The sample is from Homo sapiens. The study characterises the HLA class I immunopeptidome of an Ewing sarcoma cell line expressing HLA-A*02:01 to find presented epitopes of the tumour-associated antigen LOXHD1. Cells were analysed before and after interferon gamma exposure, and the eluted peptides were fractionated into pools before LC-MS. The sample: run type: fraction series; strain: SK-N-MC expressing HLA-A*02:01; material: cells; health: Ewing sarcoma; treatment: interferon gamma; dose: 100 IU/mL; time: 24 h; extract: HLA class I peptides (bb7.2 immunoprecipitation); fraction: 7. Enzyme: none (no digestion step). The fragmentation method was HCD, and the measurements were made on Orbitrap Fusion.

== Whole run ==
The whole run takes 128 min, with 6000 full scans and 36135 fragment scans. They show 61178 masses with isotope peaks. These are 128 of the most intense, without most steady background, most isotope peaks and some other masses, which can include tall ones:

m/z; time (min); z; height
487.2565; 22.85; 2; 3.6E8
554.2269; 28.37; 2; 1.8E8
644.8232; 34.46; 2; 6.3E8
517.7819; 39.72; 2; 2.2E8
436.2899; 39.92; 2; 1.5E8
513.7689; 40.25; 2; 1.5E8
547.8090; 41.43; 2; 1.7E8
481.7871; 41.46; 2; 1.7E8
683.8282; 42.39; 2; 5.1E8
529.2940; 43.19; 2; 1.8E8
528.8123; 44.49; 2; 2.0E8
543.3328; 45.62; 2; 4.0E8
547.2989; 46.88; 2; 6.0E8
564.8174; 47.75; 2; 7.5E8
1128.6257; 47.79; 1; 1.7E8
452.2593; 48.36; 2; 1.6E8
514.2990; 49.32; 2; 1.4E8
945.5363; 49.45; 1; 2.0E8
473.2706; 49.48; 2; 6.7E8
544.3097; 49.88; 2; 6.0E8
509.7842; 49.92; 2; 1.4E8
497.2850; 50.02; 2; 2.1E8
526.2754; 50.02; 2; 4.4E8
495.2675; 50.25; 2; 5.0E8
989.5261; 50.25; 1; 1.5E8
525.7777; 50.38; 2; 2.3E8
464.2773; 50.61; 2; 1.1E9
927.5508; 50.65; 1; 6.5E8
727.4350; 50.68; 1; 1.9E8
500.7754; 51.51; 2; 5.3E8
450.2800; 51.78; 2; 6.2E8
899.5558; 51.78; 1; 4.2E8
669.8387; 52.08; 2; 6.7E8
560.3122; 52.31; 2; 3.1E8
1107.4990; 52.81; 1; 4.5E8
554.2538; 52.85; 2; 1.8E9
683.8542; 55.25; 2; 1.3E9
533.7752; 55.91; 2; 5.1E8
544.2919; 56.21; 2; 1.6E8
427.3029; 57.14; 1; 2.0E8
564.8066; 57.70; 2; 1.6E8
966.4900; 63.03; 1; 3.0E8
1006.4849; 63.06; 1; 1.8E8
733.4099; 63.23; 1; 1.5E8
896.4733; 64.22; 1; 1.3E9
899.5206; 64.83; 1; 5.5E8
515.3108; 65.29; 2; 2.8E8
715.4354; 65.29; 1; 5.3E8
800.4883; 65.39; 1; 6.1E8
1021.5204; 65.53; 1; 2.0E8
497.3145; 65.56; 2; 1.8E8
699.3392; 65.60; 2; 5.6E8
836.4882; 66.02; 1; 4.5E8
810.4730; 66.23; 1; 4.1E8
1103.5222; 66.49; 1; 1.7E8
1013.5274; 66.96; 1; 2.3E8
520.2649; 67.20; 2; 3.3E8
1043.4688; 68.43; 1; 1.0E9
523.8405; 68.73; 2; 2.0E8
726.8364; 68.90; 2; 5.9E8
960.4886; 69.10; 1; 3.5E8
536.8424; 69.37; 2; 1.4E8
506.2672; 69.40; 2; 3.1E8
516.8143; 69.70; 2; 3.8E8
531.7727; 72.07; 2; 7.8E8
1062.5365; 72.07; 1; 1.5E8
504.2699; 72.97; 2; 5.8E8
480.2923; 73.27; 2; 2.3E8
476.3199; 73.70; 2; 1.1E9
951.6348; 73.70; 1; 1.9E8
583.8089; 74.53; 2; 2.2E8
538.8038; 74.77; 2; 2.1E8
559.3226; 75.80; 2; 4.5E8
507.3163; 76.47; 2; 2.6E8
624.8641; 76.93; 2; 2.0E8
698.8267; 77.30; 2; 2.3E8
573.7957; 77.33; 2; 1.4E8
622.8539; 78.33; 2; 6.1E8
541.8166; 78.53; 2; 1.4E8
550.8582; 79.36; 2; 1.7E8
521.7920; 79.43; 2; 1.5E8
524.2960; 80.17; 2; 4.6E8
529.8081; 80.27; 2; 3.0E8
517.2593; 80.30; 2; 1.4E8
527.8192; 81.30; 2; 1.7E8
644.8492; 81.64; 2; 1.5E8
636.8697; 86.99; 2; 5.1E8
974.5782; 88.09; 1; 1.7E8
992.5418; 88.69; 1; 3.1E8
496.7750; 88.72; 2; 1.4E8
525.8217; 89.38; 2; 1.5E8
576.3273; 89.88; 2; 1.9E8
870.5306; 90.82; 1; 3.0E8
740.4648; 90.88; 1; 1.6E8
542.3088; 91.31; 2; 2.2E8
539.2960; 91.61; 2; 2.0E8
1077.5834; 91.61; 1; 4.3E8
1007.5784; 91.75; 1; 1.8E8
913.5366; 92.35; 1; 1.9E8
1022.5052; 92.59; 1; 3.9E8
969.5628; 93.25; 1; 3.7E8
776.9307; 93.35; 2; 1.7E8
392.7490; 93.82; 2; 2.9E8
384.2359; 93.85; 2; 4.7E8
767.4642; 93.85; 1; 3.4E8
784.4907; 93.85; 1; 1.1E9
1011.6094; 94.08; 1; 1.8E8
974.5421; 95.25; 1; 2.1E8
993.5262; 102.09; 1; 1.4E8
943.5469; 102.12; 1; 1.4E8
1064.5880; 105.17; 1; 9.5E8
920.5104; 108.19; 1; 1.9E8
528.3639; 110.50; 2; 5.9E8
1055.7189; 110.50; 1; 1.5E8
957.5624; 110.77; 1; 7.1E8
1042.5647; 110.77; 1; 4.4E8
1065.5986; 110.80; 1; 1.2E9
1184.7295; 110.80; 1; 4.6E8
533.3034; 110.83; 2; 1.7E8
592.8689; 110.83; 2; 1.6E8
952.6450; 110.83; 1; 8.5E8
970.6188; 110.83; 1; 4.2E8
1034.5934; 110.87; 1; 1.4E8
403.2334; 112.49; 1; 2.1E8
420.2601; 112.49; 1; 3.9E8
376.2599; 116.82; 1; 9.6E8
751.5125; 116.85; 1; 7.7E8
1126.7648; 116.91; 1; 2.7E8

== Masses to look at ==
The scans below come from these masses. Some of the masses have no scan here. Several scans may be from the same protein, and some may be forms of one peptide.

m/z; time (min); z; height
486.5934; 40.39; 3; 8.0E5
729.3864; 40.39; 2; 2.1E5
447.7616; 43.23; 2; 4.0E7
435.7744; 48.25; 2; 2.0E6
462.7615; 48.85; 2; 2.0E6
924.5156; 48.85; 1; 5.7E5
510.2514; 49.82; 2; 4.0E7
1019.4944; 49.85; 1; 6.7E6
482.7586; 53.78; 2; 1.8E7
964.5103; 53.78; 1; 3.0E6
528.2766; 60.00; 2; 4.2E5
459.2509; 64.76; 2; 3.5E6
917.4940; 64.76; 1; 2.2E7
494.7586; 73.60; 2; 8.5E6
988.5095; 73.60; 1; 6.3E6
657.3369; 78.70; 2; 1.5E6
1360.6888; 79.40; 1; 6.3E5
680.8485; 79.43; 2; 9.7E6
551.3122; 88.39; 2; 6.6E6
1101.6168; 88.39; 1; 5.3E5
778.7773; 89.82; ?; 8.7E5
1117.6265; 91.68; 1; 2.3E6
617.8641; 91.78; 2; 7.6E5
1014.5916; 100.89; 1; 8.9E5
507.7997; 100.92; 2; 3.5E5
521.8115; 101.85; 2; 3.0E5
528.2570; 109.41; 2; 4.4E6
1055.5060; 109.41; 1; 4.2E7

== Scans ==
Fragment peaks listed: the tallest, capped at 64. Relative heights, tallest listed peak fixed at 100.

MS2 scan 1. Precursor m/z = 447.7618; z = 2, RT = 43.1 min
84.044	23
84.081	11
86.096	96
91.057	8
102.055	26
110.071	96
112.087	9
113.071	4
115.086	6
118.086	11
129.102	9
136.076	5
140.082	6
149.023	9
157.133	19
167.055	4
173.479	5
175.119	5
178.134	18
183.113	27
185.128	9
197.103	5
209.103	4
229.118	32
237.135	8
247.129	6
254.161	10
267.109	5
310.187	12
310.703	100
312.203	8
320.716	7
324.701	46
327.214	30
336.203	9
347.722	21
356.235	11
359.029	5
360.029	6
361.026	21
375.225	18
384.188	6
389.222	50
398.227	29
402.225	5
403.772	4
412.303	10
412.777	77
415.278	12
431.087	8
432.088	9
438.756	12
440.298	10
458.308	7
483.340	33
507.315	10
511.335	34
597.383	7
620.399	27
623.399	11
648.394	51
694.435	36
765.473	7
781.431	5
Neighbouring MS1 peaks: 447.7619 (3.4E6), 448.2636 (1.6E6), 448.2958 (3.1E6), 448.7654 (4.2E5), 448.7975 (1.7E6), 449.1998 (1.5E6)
Suggested sequence: LGRLAHEV - almost certain
Interpreted peaks: [(86.10, "imm L/I"), (110.07, "imm H"), (648.39, "b6"), (389.22, "b7++"), (324.70, "b6++"), (511.34, "b5"), (483.34, "a5"), (229.12, "y2-H2O"), (327.21, "b3"), (620.40, "a6"), (102.06, "imm E"), (84.04, "imm E-H2O"), (157.13, "internal LA-CO"), (438.76, "p-H2O++"), (310.19, "b3-NH3"), (118.09, "y1"), (440.30, "b4"), (412.30, "a4"), (185.13, "internal LA"), (112.09, "imm R-NH3"), (247.13, "y2"), (384.19, "y3"), (781.43, "y7"), (267.11, "internal HE"), (209.10, "internal AH")]

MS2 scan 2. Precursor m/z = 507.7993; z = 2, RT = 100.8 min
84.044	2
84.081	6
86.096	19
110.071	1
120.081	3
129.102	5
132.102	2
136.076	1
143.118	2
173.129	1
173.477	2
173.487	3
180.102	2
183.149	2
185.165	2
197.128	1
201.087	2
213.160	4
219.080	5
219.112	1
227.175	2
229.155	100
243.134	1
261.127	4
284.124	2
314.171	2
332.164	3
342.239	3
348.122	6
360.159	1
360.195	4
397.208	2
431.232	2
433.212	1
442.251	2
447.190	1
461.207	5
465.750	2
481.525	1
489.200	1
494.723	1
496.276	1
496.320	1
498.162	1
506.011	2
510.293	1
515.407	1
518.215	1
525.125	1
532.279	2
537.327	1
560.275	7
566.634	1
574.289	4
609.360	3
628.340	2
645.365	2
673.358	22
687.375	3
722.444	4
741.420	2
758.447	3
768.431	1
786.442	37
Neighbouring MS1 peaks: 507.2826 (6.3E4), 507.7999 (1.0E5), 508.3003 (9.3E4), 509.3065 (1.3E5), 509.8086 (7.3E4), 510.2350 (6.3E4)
Suggested sequence: VLM[Oxidation]AELLPL - highly likely
Interpreted peaks: [(229.16, "y2"), (786.44, "b7"), (673.36, "b6"), (86.10, "imm L/I"), (560.28, "b5"), (348.12, "internal M[Oxidation]AE"), (219.08, "internal M[Oxidation]A"), (461.21, "internal LM[Oxidation]AE"), (722.44, "b7-CH4SO"), (360.20, "b3"), (261.13, "internal LM[Oxidation]"), (213.16, "b2"), (758.45, "a7"), (342.24, "y3"), (609.36, "b6-CH4SO"), (332.16, "internal LM[Oxidation]A"), (132.10, "y1"), (431.23, "b4"), (201.09, "internal AE"), (314.17, "internal AEL"), (185.17, "a2"), (227.18, "internal LL"), (645.37, "a6"), (84.04, "imm E-H2O"), (532.28, "a5"), (496.28, "b5-CH4SO"), (243.13, "internal EL"), (768.43, "b7-H2O")]

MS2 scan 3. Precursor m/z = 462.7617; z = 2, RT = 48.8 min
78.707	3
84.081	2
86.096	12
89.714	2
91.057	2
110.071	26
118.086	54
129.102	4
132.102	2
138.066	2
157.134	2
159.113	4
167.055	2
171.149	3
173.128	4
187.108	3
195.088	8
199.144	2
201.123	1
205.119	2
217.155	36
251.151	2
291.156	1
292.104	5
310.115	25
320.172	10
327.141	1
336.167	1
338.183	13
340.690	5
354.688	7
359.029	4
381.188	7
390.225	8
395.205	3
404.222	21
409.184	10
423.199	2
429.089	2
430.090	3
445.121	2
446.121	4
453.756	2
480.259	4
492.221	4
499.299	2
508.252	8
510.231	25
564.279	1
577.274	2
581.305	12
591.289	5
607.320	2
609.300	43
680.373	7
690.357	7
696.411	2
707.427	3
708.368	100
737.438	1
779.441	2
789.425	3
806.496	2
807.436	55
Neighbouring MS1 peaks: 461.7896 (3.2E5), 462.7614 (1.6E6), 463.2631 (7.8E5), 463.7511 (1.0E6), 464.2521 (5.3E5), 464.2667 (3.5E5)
Suggested sequence: SIHGDVVVV - almost certain
Interpreted peaks: [(708.37, "b7"), (807.44, "b8"), (118.09, "y1"), (609.30, "b6"), (217.16, "y2"), (110.07, "imm H"), (510.23, "b5"), (310.12, "internal HGD"), (404.22, "b8++"), (338.18, "b3"), (86.10, "imm L/I"), (581.31, "a6"), (409.18, "internal HGDV"), (320.17, "b3-H2O"), (195.09, "internal HG"), (680.37, "a7"), (690.36, "b7-H2O"), (354.69, "b7++"), (591.29, "b6-H2O"), (173.13, "a2"), (492.22, "b5-H2O"), (395.21, "b4"), (789.43, "b8-H2O"), (779.44, "a8"), (423.20, "internal IHGD"), (251.15, "internal IH"), (199.14, "y2-H2O"), (453.76, "p-H2O++"), (201.12, "b2")]

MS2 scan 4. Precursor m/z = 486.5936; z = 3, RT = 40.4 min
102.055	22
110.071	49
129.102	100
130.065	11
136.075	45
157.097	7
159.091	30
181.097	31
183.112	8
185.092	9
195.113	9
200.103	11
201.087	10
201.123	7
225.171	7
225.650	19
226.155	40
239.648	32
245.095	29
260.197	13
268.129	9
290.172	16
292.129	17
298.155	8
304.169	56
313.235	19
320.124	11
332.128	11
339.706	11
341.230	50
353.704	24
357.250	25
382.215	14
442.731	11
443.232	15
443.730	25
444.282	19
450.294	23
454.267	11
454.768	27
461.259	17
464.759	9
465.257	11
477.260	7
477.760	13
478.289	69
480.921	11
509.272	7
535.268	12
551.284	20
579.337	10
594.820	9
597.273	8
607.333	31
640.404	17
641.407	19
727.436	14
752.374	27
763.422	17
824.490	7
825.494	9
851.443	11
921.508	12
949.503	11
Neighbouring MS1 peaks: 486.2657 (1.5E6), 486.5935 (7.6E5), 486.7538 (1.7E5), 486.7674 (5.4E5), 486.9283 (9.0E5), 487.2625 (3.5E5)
Suggested sequence: RLAHEVGWKYQA - almost certain
Interpreted peaks: [(129.10, "internal VG-CO"), (478.29, "b4"), (304.17, "b5++"), (341.23, "b3"), (110.07, "imm H"), (136.08, "imm Y"), (239.65, "b4++"), (607.33, "b5"), (159.09, "imm W"), (752.37, "y6"), (353.70, "b6++"), (450.29, "a4"), (102.06, "imm E"), (313.24, "a3"), (763.42, "b7"), (292.13, "internal YQ"), (461.26, "b4-NH3"), (382.22, "b7++"), (921.51, "a8"), (535.27, "internal GWKY"), (851.44, "y7"), (480.92, "p-NH3+++"), (200.10, "y2-H2O"), (949.50, "b8"), (579.34, "a5"), (201.09, "y2-NH3"), (157.10, "internal VG"), (509.27, "y4")]
Likely also present: M[Oxidation]PSPVSPKL, charge 2, m/z 486.27; its peaks: b2 245.10, y2 260.20, b3 332.13, y3 357.25, y4 444.28, y6 640.40, y7 727.44, y8 824.49

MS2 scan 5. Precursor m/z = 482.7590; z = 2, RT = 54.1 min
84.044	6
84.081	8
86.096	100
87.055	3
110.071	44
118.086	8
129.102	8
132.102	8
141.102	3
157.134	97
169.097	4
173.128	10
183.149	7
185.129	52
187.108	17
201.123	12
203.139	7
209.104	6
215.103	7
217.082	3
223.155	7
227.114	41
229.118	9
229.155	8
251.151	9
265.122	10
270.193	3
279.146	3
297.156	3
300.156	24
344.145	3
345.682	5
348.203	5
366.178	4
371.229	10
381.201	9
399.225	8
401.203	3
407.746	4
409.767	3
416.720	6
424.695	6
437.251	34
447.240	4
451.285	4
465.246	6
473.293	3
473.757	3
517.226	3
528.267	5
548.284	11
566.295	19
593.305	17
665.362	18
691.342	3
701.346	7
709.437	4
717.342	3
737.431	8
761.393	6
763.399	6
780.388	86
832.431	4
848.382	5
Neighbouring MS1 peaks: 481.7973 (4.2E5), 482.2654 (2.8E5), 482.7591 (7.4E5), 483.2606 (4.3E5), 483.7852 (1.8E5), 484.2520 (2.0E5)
Suggested sequence: ALDVEPIHA - almost certain
Interpreted peaks: [(86.10, "imm L/I"), (157.13, "a2"), (780.39, "y7"), (185.13, "b2"), (110.07, "imm H"), (227.11, "y2"), (437.25, "y4"), (300.16, "b3"), (566.30, "y5"), (665.36, "y6"), (187.11, "internal DV-CO"), (201.12, "internal LD-CO"), (548.28, "y5-H2O"), (229.12, "internal LD"), (399.23, "b4"), (215.10, "internal DV"), (84.04, "imm E-H2O"), (209.10, "y2-H2O"), (528.27, "b5"), (348.20, "internal PIH"), (447.24, "y8++"), (344.15, "internal DVE"), (473.76, "p-H2O++")]
Likely also present: HLDVQPAAL, charge 2, m/z 482.27; its peaks: y1 132.10, y2 203.14, b2 251.15, b3 366.18, y4 371.23, b4 465.25, b5 593.31, b7 761.39, b8 832.43

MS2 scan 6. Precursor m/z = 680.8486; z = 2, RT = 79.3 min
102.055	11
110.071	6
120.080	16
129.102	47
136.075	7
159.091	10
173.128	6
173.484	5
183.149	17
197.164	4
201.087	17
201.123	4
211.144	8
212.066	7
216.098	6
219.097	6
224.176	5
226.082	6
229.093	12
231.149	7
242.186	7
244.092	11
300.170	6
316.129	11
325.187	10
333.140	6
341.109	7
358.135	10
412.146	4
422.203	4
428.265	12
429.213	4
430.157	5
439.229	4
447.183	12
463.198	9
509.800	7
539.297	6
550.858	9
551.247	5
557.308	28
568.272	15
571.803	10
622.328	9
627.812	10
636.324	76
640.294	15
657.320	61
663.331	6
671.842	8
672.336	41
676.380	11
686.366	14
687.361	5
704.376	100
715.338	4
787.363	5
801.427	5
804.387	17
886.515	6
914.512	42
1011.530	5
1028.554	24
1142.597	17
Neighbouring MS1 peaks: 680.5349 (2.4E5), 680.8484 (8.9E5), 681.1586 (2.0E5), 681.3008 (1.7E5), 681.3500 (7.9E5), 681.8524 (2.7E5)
Suggested sequence: KLWEFPINNEA - almost certain
Interpreted peaks: [(704.38, "b5"), (636.32, "b10++"), (657.32, "y6"), (914.51, "b7"), (672.34, "p-NH3++"), (557.31, "b4"), (1028.55, "b8"), (183.15, "internal PI-CO"), (804.39, "y7"), (1142.60, "b9"), (201.09, "y2-H2O"), (120.08, "imm F"), (640.29, "y6-NH3"), (568.27, "internal PINNE"), (686.37, "b5-H2O"), (229.09, "internal NN"), (428.27, "b3"), (447.18, "y4"), (316.13, "internal WE"), (676.38, "a5"), (102.06, "imm E"), (244.09, "internal NE"), (627.81, "b10-NH3++"), (159.09, "imm W"), (358.14, "internal NNE"), (325.19, "internal PIN"), (571.80, "b9++"), (463.20, "internal WEF"), (211.14, "internal PI"), (671.84, "p-H2O++"), (242.19, "b2"), (226.08, "internal NE-H2O"), (216.10, "internal NE-CO"), (539.30, "b4-H2O"), (886.52, "a7"), (333.14, "y3"), (300.17, "internal LW"), (219.10, "y2"), (1011.53, "b8-NH3"), (801.43, "b6"), (787.36, "y7-NH3"), (224.18, "b2-H2O"), (430.16, "y4-NH3"), (439.23, "internal PINN"), (429.21, "internal LWE")]

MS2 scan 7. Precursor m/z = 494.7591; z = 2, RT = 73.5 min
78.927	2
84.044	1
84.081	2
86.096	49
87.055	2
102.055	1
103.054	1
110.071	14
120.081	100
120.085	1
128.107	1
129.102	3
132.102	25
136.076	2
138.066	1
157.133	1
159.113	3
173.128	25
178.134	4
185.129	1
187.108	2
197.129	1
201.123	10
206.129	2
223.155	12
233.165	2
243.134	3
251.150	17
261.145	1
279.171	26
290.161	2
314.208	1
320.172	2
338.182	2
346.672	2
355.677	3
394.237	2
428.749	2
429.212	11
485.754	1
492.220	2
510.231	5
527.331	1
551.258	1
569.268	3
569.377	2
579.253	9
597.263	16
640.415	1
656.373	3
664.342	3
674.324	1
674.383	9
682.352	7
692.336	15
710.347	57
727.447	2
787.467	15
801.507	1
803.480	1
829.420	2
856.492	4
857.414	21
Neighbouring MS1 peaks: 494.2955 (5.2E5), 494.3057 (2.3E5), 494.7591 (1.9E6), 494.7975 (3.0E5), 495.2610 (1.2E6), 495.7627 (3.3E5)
Suggested sequence: HLSGDSLFL - almost certain
Interpreted peaks: [(120.08, "imm F"), (710.35, "b7"), (86.10, "imm L/I"), (279.17, "y2"), (173.13, "internal LS-CO"), (132.10, "y1"), (857.41, "b8"), (251.15, "b2"), (597.26, "b6"), (692.34, "b7-H2O"), (110.07, "imm H"), (223.16, "a2"), (429.21, "b8++"), (201.12, "internal LS"), (579.25, "b6-H2O"), (682.35, "a7"), (510.23, "b5"), (355.68, "b7++"), (569.27, "a6"), (338.18, "b3"), (346.67, "b7-H2O++"), (829.42, "a8"), (320.17, "b3-H2O"), (492.22, "b5-H2O"), (485.75, "p-H2O++")]

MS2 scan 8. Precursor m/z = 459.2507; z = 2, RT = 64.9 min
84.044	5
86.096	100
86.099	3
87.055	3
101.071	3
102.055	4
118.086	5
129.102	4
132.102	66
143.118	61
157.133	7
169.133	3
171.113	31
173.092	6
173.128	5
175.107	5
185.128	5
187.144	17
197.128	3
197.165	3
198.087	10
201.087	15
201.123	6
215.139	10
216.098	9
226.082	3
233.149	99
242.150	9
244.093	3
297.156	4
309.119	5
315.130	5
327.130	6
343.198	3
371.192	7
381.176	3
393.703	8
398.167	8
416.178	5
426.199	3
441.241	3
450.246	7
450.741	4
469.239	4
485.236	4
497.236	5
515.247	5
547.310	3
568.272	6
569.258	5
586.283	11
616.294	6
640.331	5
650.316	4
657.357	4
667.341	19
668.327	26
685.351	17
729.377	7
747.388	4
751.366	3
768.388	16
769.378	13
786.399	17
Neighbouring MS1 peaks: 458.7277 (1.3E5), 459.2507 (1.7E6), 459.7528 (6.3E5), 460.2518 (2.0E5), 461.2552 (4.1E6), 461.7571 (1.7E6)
Suggested sequence: GLAENTVTI - almost certain
Interpreted peaks: [(86.10, "imm L/I"), (233.15, "y2"), (132.10, "y1"), (143.12, "a2"), (171.11, "b2"), (668.33, "b7-NH3"), (667.34, "b7-H2O"), (685.35, "b7"), (786.40, "b8"), (768.39, "b8-H2O"), (201.09, "internal AE"), (769.38, "b8-NH3"), (586.28, "b6"), (198.09, "internal NT-H2O"), (215.14, "y2-H2O"), (242.15, "b3"), (216.10, "internal NT"), (157.13, "internal LA-CO"), (729.38, "y7-H2O"), (450.25, "p-H2O++"), (371.19, "b4"), (568.27, "b6-H2O"), (201.12, "internal TV"), (173.09, "internal AE-CO"), (173.13, "internal TV-CO"), (315.13, "internal AEN"), (84.04, "imm E-H2O"), (569.26, "b6-NH3"), (185.13, "internal LA"), (416.18, "internal AENT"), (747.39, "y7"), (485.24, "b5"), (450.74, "p-NH3++"), (102.06, "imm E"), (657.36, "a7"), (226.08, "internal EN-H2O"), (547.31, "y5"), (87.06, "imm N"), (244.09, "internal EN"), (343.20, "a4")]

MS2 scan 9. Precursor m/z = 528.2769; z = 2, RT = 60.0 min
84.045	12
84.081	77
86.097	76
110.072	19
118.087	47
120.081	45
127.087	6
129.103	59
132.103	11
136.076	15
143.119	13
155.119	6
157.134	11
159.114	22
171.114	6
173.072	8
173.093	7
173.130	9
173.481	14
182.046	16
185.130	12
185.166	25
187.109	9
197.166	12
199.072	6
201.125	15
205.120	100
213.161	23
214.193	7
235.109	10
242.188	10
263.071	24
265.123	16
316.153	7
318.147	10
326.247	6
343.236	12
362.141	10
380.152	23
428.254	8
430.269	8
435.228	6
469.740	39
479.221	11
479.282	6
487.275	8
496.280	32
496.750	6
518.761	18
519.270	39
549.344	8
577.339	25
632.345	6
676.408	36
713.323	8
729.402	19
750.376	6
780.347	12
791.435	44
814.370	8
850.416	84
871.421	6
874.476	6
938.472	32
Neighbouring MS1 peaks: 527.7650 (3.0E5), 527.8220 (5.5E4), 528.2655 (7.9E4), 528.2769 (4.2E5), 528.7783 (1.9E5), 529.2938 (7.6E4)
Suggested sequence: KITSFVDM[Oxidation]V - almost certain
Interpreted peaks: [(84.08, "imm K-NH3"), (86.10, "imm L/I"), (118.09, "y1"), (120.08, "imm F"), (791.44, "b7"), (519.27, "p-H2O++"), (469.74, "b8++"), (676.41, "b6"), (496.28, "p-CH4SO++"), (938.47, "b8"), (577.34, "b5"), (380.15, "y3"), (265.12, "y2"), (201.13, "y2-CH4SO"), (343.24, "b3"), (479.22, "y4"), (242.19, "b2"), (362.14, "y3-H2O"), (713.32, "y6"), (549.34, "a5"), (814.37, "y7"), (430.27, "b4"), (316.15, "y3-CH4SO"), (214.19, "a2"), (750.38, "y7-CH4SO"), (874.48, "b8-CH4SO"), (435.23, "internal TSFV")]

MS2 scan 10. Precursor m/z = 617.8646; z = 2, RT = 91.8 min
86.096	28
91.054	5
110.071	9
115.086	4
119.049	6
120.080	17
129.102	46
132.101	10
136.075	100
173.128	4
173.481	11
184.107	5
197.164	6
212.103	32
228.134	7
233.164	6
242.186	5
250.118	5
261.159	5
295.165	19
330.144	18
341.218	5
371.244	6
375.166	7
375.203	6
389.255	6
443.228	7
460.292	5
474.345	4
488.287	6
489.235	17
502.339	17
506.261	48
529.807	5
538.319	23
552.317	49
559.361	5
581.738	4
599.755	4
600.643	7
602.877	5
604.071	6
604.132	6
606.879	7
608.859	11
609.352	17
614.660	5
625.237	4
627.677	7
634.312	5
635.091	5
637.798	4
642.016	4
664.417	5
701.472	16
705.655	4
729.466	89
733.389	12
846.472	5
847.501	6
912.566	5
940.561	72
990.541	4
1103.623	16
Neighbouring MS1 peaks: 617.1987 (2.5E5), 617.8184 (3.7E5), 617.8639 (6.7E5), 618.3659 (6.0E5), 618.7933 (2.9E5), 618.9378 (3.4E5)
Suggested sequence: KLFIGGLPNYL - almost certain
Interpreted peaks: [(136.08, "imm Y"), (729.47, "b7"), (940.56, "b9"), (552.32, "b10++"), (506.26, "y4"), (212.10, "internal PN"), (86.10, "imm L/I"), (295.17, "y2"), (489.24, "y4-NH3"), (120.08, "imm F"), (502.34, "b4"), (609.35, "p-NH3++"), (701.47, "a7"), (1103.62, "b10"), (733.39, "y7"), (608.86, "p-H2O++"), (132.10, "y1"), (228.13, "internal IGG"), (375.17, "internal PNY"), (233.16, "internal LF-CO"), (389.26, "b3"), (371.24, "b3-H2O"), (375.20, "internal FIGG"), (184.11, "internal PN-CO"), (261.16, "internal LF"), (242.19, "b2"), (846.47, "y8"), (559.36, "b5"), (912.57, "a9"), (341.22, "internal IGGL"), (474.35, "a4")]

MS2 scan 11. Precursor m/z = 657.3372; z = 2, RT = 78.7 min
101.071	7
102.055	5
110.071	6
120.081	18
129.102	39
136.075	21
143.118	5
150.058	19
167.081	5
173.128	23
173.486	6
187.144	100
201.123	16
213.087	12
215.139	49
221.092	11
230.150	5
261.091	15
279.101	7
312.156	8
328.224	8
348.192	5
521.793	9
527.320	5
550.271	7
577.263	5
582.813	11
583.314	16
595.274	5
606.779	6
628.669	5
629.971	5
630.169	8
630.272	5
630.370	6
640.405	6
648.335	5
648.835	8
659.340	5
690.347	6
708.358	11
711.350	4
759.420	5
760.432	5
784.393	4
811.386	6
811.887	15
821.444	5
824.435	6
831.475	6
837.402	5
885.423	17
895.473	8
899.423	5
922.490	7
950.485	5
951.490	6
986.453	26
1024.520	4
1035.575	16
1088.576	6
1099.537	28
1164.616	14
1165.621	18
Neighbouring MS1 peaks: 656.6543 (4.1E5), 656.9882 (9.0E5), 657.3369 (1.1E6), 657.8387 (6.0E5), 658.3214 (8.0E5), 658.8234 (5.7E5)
Suggested sequence: TLLSDTKYLEM - almost certain
Interpreted peaks: [(187.14, "a2"), (215.14, "b2"), (1099.54, "y9"), (986.45, "y8"), (173.13, "internal LS-CO"), (136.08, "imm Y"), (150.06, "y1"), (1165.62, "b10 isotope"), (201.12, "internal LS"), (1035.58, "b9"), (583.31, "b10++ isotope"), (261.09, "y2-H2O"), (1164.62, "b10"), (582.81, "b10++"), (328.22, "b3"), (279.10, "y2"), (922.49, "b8"), (550.27, "y9++"), (102.06, "imm E"), (899.42, "y7"), (230.15, "internal TK"), (648.34, "p-H2O++"), (759.42, "b7"), (784.39, "y6")]

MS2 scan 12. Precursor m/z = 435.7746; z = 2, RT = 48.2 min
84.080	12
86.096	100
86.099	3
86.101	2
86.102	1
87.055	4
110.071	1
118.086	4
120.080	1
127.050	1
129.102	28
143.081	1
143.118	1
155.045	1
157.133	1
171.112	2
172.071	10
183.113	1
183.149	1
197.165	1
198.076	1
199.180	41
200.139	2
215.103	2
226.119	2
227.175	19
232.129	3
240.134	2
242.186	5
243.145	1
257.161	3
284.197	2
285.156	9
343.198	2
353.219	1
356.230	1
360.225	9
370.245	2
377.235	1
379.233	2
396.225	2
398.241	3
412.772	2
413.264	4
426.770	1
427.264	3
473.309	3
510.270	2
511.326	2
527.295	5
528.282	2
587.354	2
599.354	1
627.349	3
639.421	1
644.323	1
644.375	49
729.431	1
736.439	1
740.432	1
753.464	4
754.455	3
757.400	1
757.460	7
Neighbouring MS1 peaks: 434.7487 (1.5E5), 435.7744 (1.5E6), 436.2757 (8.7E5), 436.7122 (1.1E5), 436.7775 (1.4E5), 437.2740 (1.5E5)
Suggested sequence: LLGNIKNV - almost certain
Interpreted peaks: [(86.10, "imm L/I"), (644.38, "y6"), (199.18, "a2"), (227.18, "b2"), (84.08, "imm K-NH3"), (172.07, "internal GN"), (360.23, "y3"), (285.16, "internal LGN"), (757.46, "y7"), (242.19, "internal IK"), (118.09, "y1"), (753.46, "b7"), (87.06, "imm N"), (232.13, "y2"), (627.35, "y6-NH3"), (398.24, "b4"), (473.31, "y4"), (427.26, "p-NH3++"), (587.35, "y5"), (370.25, "a4"), (379.23, "y7++"), (215.10, "y2-NH3"), (511.33, "b5"), (171.11, "internal LG"), (284.20, "b3"), (343.20, "y3-NH3"), (639.42, "b6"), (426.77, "p-H2O++"), (736.44, "b7-NH3"), (143.12, "internal LG-CO"), (243.15, "internal KN"), (377.24, "b7++"), (356.23, "internal NIK"), (740.43, "y7-NH3")]

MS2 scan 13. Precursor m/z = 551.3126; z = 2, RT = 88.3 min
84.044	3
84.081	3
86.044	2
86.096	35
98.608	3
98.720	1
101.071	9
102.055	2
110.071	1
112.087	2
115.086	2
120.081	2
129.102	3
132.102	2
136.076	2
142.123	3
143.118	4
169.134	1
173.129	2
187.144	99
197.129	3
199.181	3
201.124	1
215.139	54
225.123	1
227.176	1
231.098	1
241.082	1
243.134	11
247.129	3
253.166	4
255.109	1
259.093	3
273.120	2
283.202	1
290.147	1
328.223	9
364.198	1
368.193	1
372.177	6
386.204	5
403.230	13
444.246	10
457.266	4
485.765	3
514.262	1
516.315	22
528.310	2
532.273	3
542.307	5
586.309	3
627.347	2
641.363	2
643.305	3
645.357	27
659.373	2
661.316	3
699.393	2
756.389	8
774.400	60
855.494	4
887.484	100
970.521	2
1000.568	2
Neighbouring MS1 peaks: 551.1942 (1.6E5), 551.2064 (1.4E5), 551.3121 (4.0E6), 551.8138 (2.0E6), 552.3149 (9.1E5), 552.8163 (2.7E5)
Suggested sequence: TLLEEIRDL - almost certain
Interpreted peaks: [(887.48, "y7"), (187.14, "a2"), (774.40, "y6"), (215.14, "b2"), (86.10, "imm L/I"), (645.36, "y5"), (516.32, "y4"), (403.23, "y3"), (243.13, "internal LE"), (444.25, "y7++"), (328.22, "b3"), (756.39, "y6-H2O"), (372.18, "internal LEE"), (386.20, "y3-NH3"), (542.31, "p-H2O++"), (457.27, "b4"), (855.49, "b7"), (247.13, "y2"), (259.09, "internal EE"), (197.13, "b2-H2O"), (84.04, "imm E-H2O"), (586.31, "b5"), (199.18, "internal LL-CO"), (485.77, "b8++"), (132.10, "y1"), (1000.57, "y8"), (112.09, "imm R-NH3"), (627.35, "y5-H2O"), (970.52, "b8"), (102.06, "imm E"), (699.39, "b6"), (227.18, "internal LL"), (231.10, "internal EE-CO"), (225.12, "internal LE-H2O"), (514.26, "internal EIRD"), (241.08, "internal EE-H2O")]

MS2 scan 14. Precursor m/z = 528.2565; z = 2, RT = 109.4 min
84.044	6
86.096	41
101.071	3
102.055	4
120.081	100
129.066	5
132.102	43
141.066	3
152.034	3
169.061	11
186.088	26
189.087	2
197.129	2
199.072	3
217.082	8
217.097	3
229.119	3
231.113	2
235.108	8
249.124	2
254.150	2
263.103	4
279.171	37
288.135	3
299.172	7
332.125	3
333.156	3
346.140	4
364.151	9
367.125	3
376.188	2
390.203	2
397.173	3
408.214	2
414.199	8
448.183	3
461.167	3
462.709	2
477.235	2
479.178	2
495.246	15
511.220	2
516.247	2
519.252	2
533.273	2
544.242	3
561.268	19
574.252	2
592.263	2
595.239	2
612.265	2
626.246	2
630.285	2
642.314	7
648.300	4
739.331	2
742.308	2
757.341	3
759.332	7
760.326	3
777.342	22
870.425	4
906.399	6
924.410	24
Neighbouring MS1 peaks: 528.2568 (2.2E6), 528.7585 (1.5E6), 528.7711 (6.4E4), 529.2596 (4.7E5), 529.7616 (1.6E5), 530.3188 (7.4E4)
Suggested sequence: GQLDFSEFL - almost certain
Interpreted peaks: [(120.08, "imm F"), (132.10, "y1"), (86.10, "imm L/I"), (279.17, "y2"), (186.09, "b2"), (924.41, "b8"), (777.34, "b7"), (561.27, "b5"), (495.25, "y4"), (169.06, "b2-NH3"), (364.15, "internal FSE"), (414.20, "b4"), (217.08, "internal SE"), (235.11, "internal FS"), (642.31, "y5"), (759.33, "b7-H2O"), (299.17, "b3"), (906.40, "b8-H2O"), (84.04, "imm E-H2O"), (102.06, "imm E"), (648.30, "b6"), (870.43, "y7"), (346.14, "internal FSE-H2O"), (263.10, "internal DF"), (397.17, "b4-NH3"), (101.07, "imm Q"), (544.24, "b5-NH3"), (757.34, "y6"), (217.10, "internal FS-H2O"), (199.07, "internal SE-H2O"), (229.12, "internal LD"), (519.25, "p-H2O++"), (408.21, "y3"), (189.09, "internal SE-CO"), (479.18, "internal DFSE"), (533.27, "a5"), (477.24, "y4-H2O"), (390.20, "y3-H2O"), (376.19, "internal LDF"), (739.33, "y6-H2O"), (630.29, "b6-H2O"), (511.22, "internal FSEF")]

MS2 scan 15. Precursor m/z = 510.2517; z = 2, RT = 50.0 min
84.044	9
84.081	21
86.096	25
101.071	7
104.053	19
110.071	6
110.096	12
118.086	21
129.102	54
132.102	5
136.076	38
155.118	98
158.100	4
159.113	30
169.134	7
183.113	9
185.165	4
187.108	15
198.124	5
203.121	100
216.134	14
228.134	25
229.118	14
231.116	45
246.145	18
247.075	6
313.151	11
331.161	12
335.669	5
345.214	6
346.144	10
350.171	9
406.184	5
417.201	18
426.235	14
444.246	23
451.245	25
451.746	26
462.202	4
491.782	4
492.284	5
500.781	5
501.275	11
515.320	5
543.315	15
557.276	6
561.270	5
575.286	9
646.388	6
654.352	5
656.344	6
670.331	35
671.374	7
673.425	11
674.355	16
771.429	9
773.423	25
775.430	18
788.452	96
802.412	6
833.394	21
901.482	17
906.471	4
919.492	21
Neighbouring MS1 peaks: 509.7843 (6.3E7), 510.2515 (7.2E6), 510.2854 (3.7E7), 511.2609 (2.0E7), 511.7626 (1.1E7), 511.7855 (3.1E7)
Suggested sequence: SVYPNGHFV - almost certain
Interpreted peaks: [(136.08, "imm Y"), (670.33, "y6"), (159.11, "a2"), (118.09, "y1"), (833.39, "y7"), (417.20, "y7++"), (187.11, "b2"), (350.17, "b3"), (110.07, "imm H"), (561.27, "b5"), (335.67, "y6++")]
Likely also present: VMDSKIVQV, charge 2, m/z 509.78; its peaks: b2 231.12, y2 246.15, y3 345.21, b3 346.14, y6 673.43, b6 674.36, b7 773.42, y7 788.45, b8 901.48, y8 919.49

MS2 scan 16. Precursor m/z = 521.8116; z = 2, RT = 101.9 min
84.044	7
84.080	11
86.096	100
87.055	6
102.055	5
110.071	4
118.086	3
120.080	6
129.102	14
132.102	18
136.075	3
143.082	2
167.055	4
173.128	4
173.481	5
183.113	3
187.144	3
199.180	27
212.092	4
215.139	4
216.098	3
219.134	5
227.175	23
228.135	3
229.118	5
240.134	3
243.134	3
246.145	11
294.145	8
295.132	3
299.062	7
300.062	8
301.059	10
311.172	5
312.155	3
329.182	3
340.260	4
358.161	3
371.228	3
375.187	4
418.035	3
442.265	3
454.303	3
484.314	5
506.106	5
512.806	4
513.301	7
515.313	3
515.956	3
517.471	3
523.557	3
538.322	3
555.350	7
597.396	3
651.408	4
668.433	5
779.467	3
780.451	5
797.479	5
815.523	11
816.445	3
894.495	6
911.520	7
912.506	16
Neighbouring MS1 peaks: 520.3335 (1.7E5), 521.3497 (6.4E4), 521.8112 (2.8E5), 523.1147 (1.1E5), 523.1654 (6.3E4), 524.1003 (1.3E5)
Suggested sequence: LLLNTLENL - almost certain
Interpreted peaks: [(86.10, "imm L/I"), (199.18, "a2"), (227.18, "b2"), (132.10, "y1"), (912.51, "y8-NH3"), (246.15, "y2"), (84.04, "imm E-H2O"), (911.52, "b8"), (513.30, "p-NH3++"), (555.35, "b5"), (87.06, "imm N"), (894.50, "b8-NH3"), (311.17, "internal LNT-H2O"), (102.06, "imm E"), (229.12, "y2-NH3"), (780.45, "b7-NH3"), (797.48, "b7"), (668.43, "b6"), (215.14, "internal TL"), (512.81, "p-H2O++"), (651.41, "b6-NH3"), (375.19, "y3"), (340.26, "b3"), (442.27, "internal LLNT"), (187.14, "internal TL-CO"), (243.13, "internal LE"), (228.14, "y2-H2O"), (216.10, "internal NT"), (329.18, "internal LNT"), (538.32, "b5-NH3"), (454.30, "b4"), (816.45, "y7"), (779.47, "b7-H2O"), (358.16, "y3-NH3")]

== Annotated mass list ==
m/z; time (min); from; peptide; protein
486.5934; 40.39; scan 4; RLAHEVGWKYQA; RPL13A
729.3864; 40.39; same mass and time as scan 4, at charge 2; RLAHEVGWKYQA; RPL13A
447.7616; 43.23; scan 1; LGRLAHEV; RPL13A
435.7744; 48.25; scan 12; LLGNIKNV; FKBP3
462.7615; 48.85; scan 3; SIHGDVVVV; DIS3L
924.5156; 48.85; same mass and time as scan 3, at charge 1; SIHGDVVVV; DIS3L
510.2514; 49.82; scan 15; SVYPNGHFV; DIS3L
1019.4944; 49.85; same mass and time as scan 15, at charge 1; SVYPNGHFV; DIS3L
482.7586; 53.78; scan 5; ALDVEPIHA; STRN4
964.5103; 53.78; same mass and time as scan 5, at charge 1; ALDVEPIHA; STRN4
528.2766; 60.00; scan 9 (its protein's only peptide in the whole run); KITSFVDM[Oxidation]V; DNAAF9 (rests on one peptide)
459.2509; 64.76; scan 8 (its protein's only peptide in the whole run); GLAENTVTI; RNF6 (rests on one peptide)
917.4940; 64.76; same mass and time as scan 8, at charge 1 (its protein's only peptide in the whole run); GLAENTVTI; RNF6 (rests on one peptide)
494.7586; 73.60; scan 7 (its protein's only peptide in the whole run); HLSGDSLFL; MAN1B1 (rests on one peptide)
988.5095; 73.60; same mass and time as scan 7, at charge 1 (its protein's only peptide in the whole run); HLSGDSLFL; MAN1B1 (rests on one peptide)
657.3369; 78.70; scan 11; TLLSDTKYLEM; IPO7
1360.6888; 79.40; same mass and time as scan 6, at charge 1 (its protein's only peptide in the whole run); KLWEFPINNEA; MRPS31 (rests on one peptide)
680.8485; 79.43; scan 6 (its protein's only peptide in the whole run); KLWEFPINNEA; MRPS31 (rests on one peptide)
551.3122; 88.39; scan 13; TLLEEIRDL; DIS3L
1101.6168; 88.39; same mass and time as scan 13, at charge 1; TLLEEIRDL; DIS3L
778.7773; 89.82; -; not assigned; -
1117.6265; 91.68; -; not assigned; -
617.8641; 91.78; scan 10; KLFIGGLPNYL; U2AF2
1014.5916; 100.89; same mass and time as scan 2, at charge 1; VLM[Oxidation]AELLPL; TEDC2
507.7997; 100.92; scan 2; VLM[Oxidation]AELLPL; TEDC2
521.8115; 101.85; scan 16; LLLNTLENL; IPO7
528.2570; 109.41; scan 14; GQLDFSEFL; S100A11
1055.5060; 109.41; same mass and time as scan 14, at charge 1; GQLDFSEFL; S100A11

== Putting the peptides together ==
- Scans 1 and 4: 2 peptides of Large ribosomal subunit protein uL13 (RPL13A, P40429). These scans cover residues 138-151 of its 203 residues.
- Scans 3, 13 and 15: 3 peptides of DIS3-like exonuclease 1 (DIS3L, Q8TF46). These scans cover residues 288-296, 403-411 and 1035-1043 of its 1054 residues.
- Scans 11 and 16: 2 peptides of Importin-7 (IPO7, O95373). These scans cover residues 707-717 and 796-804 of its 1038 residues.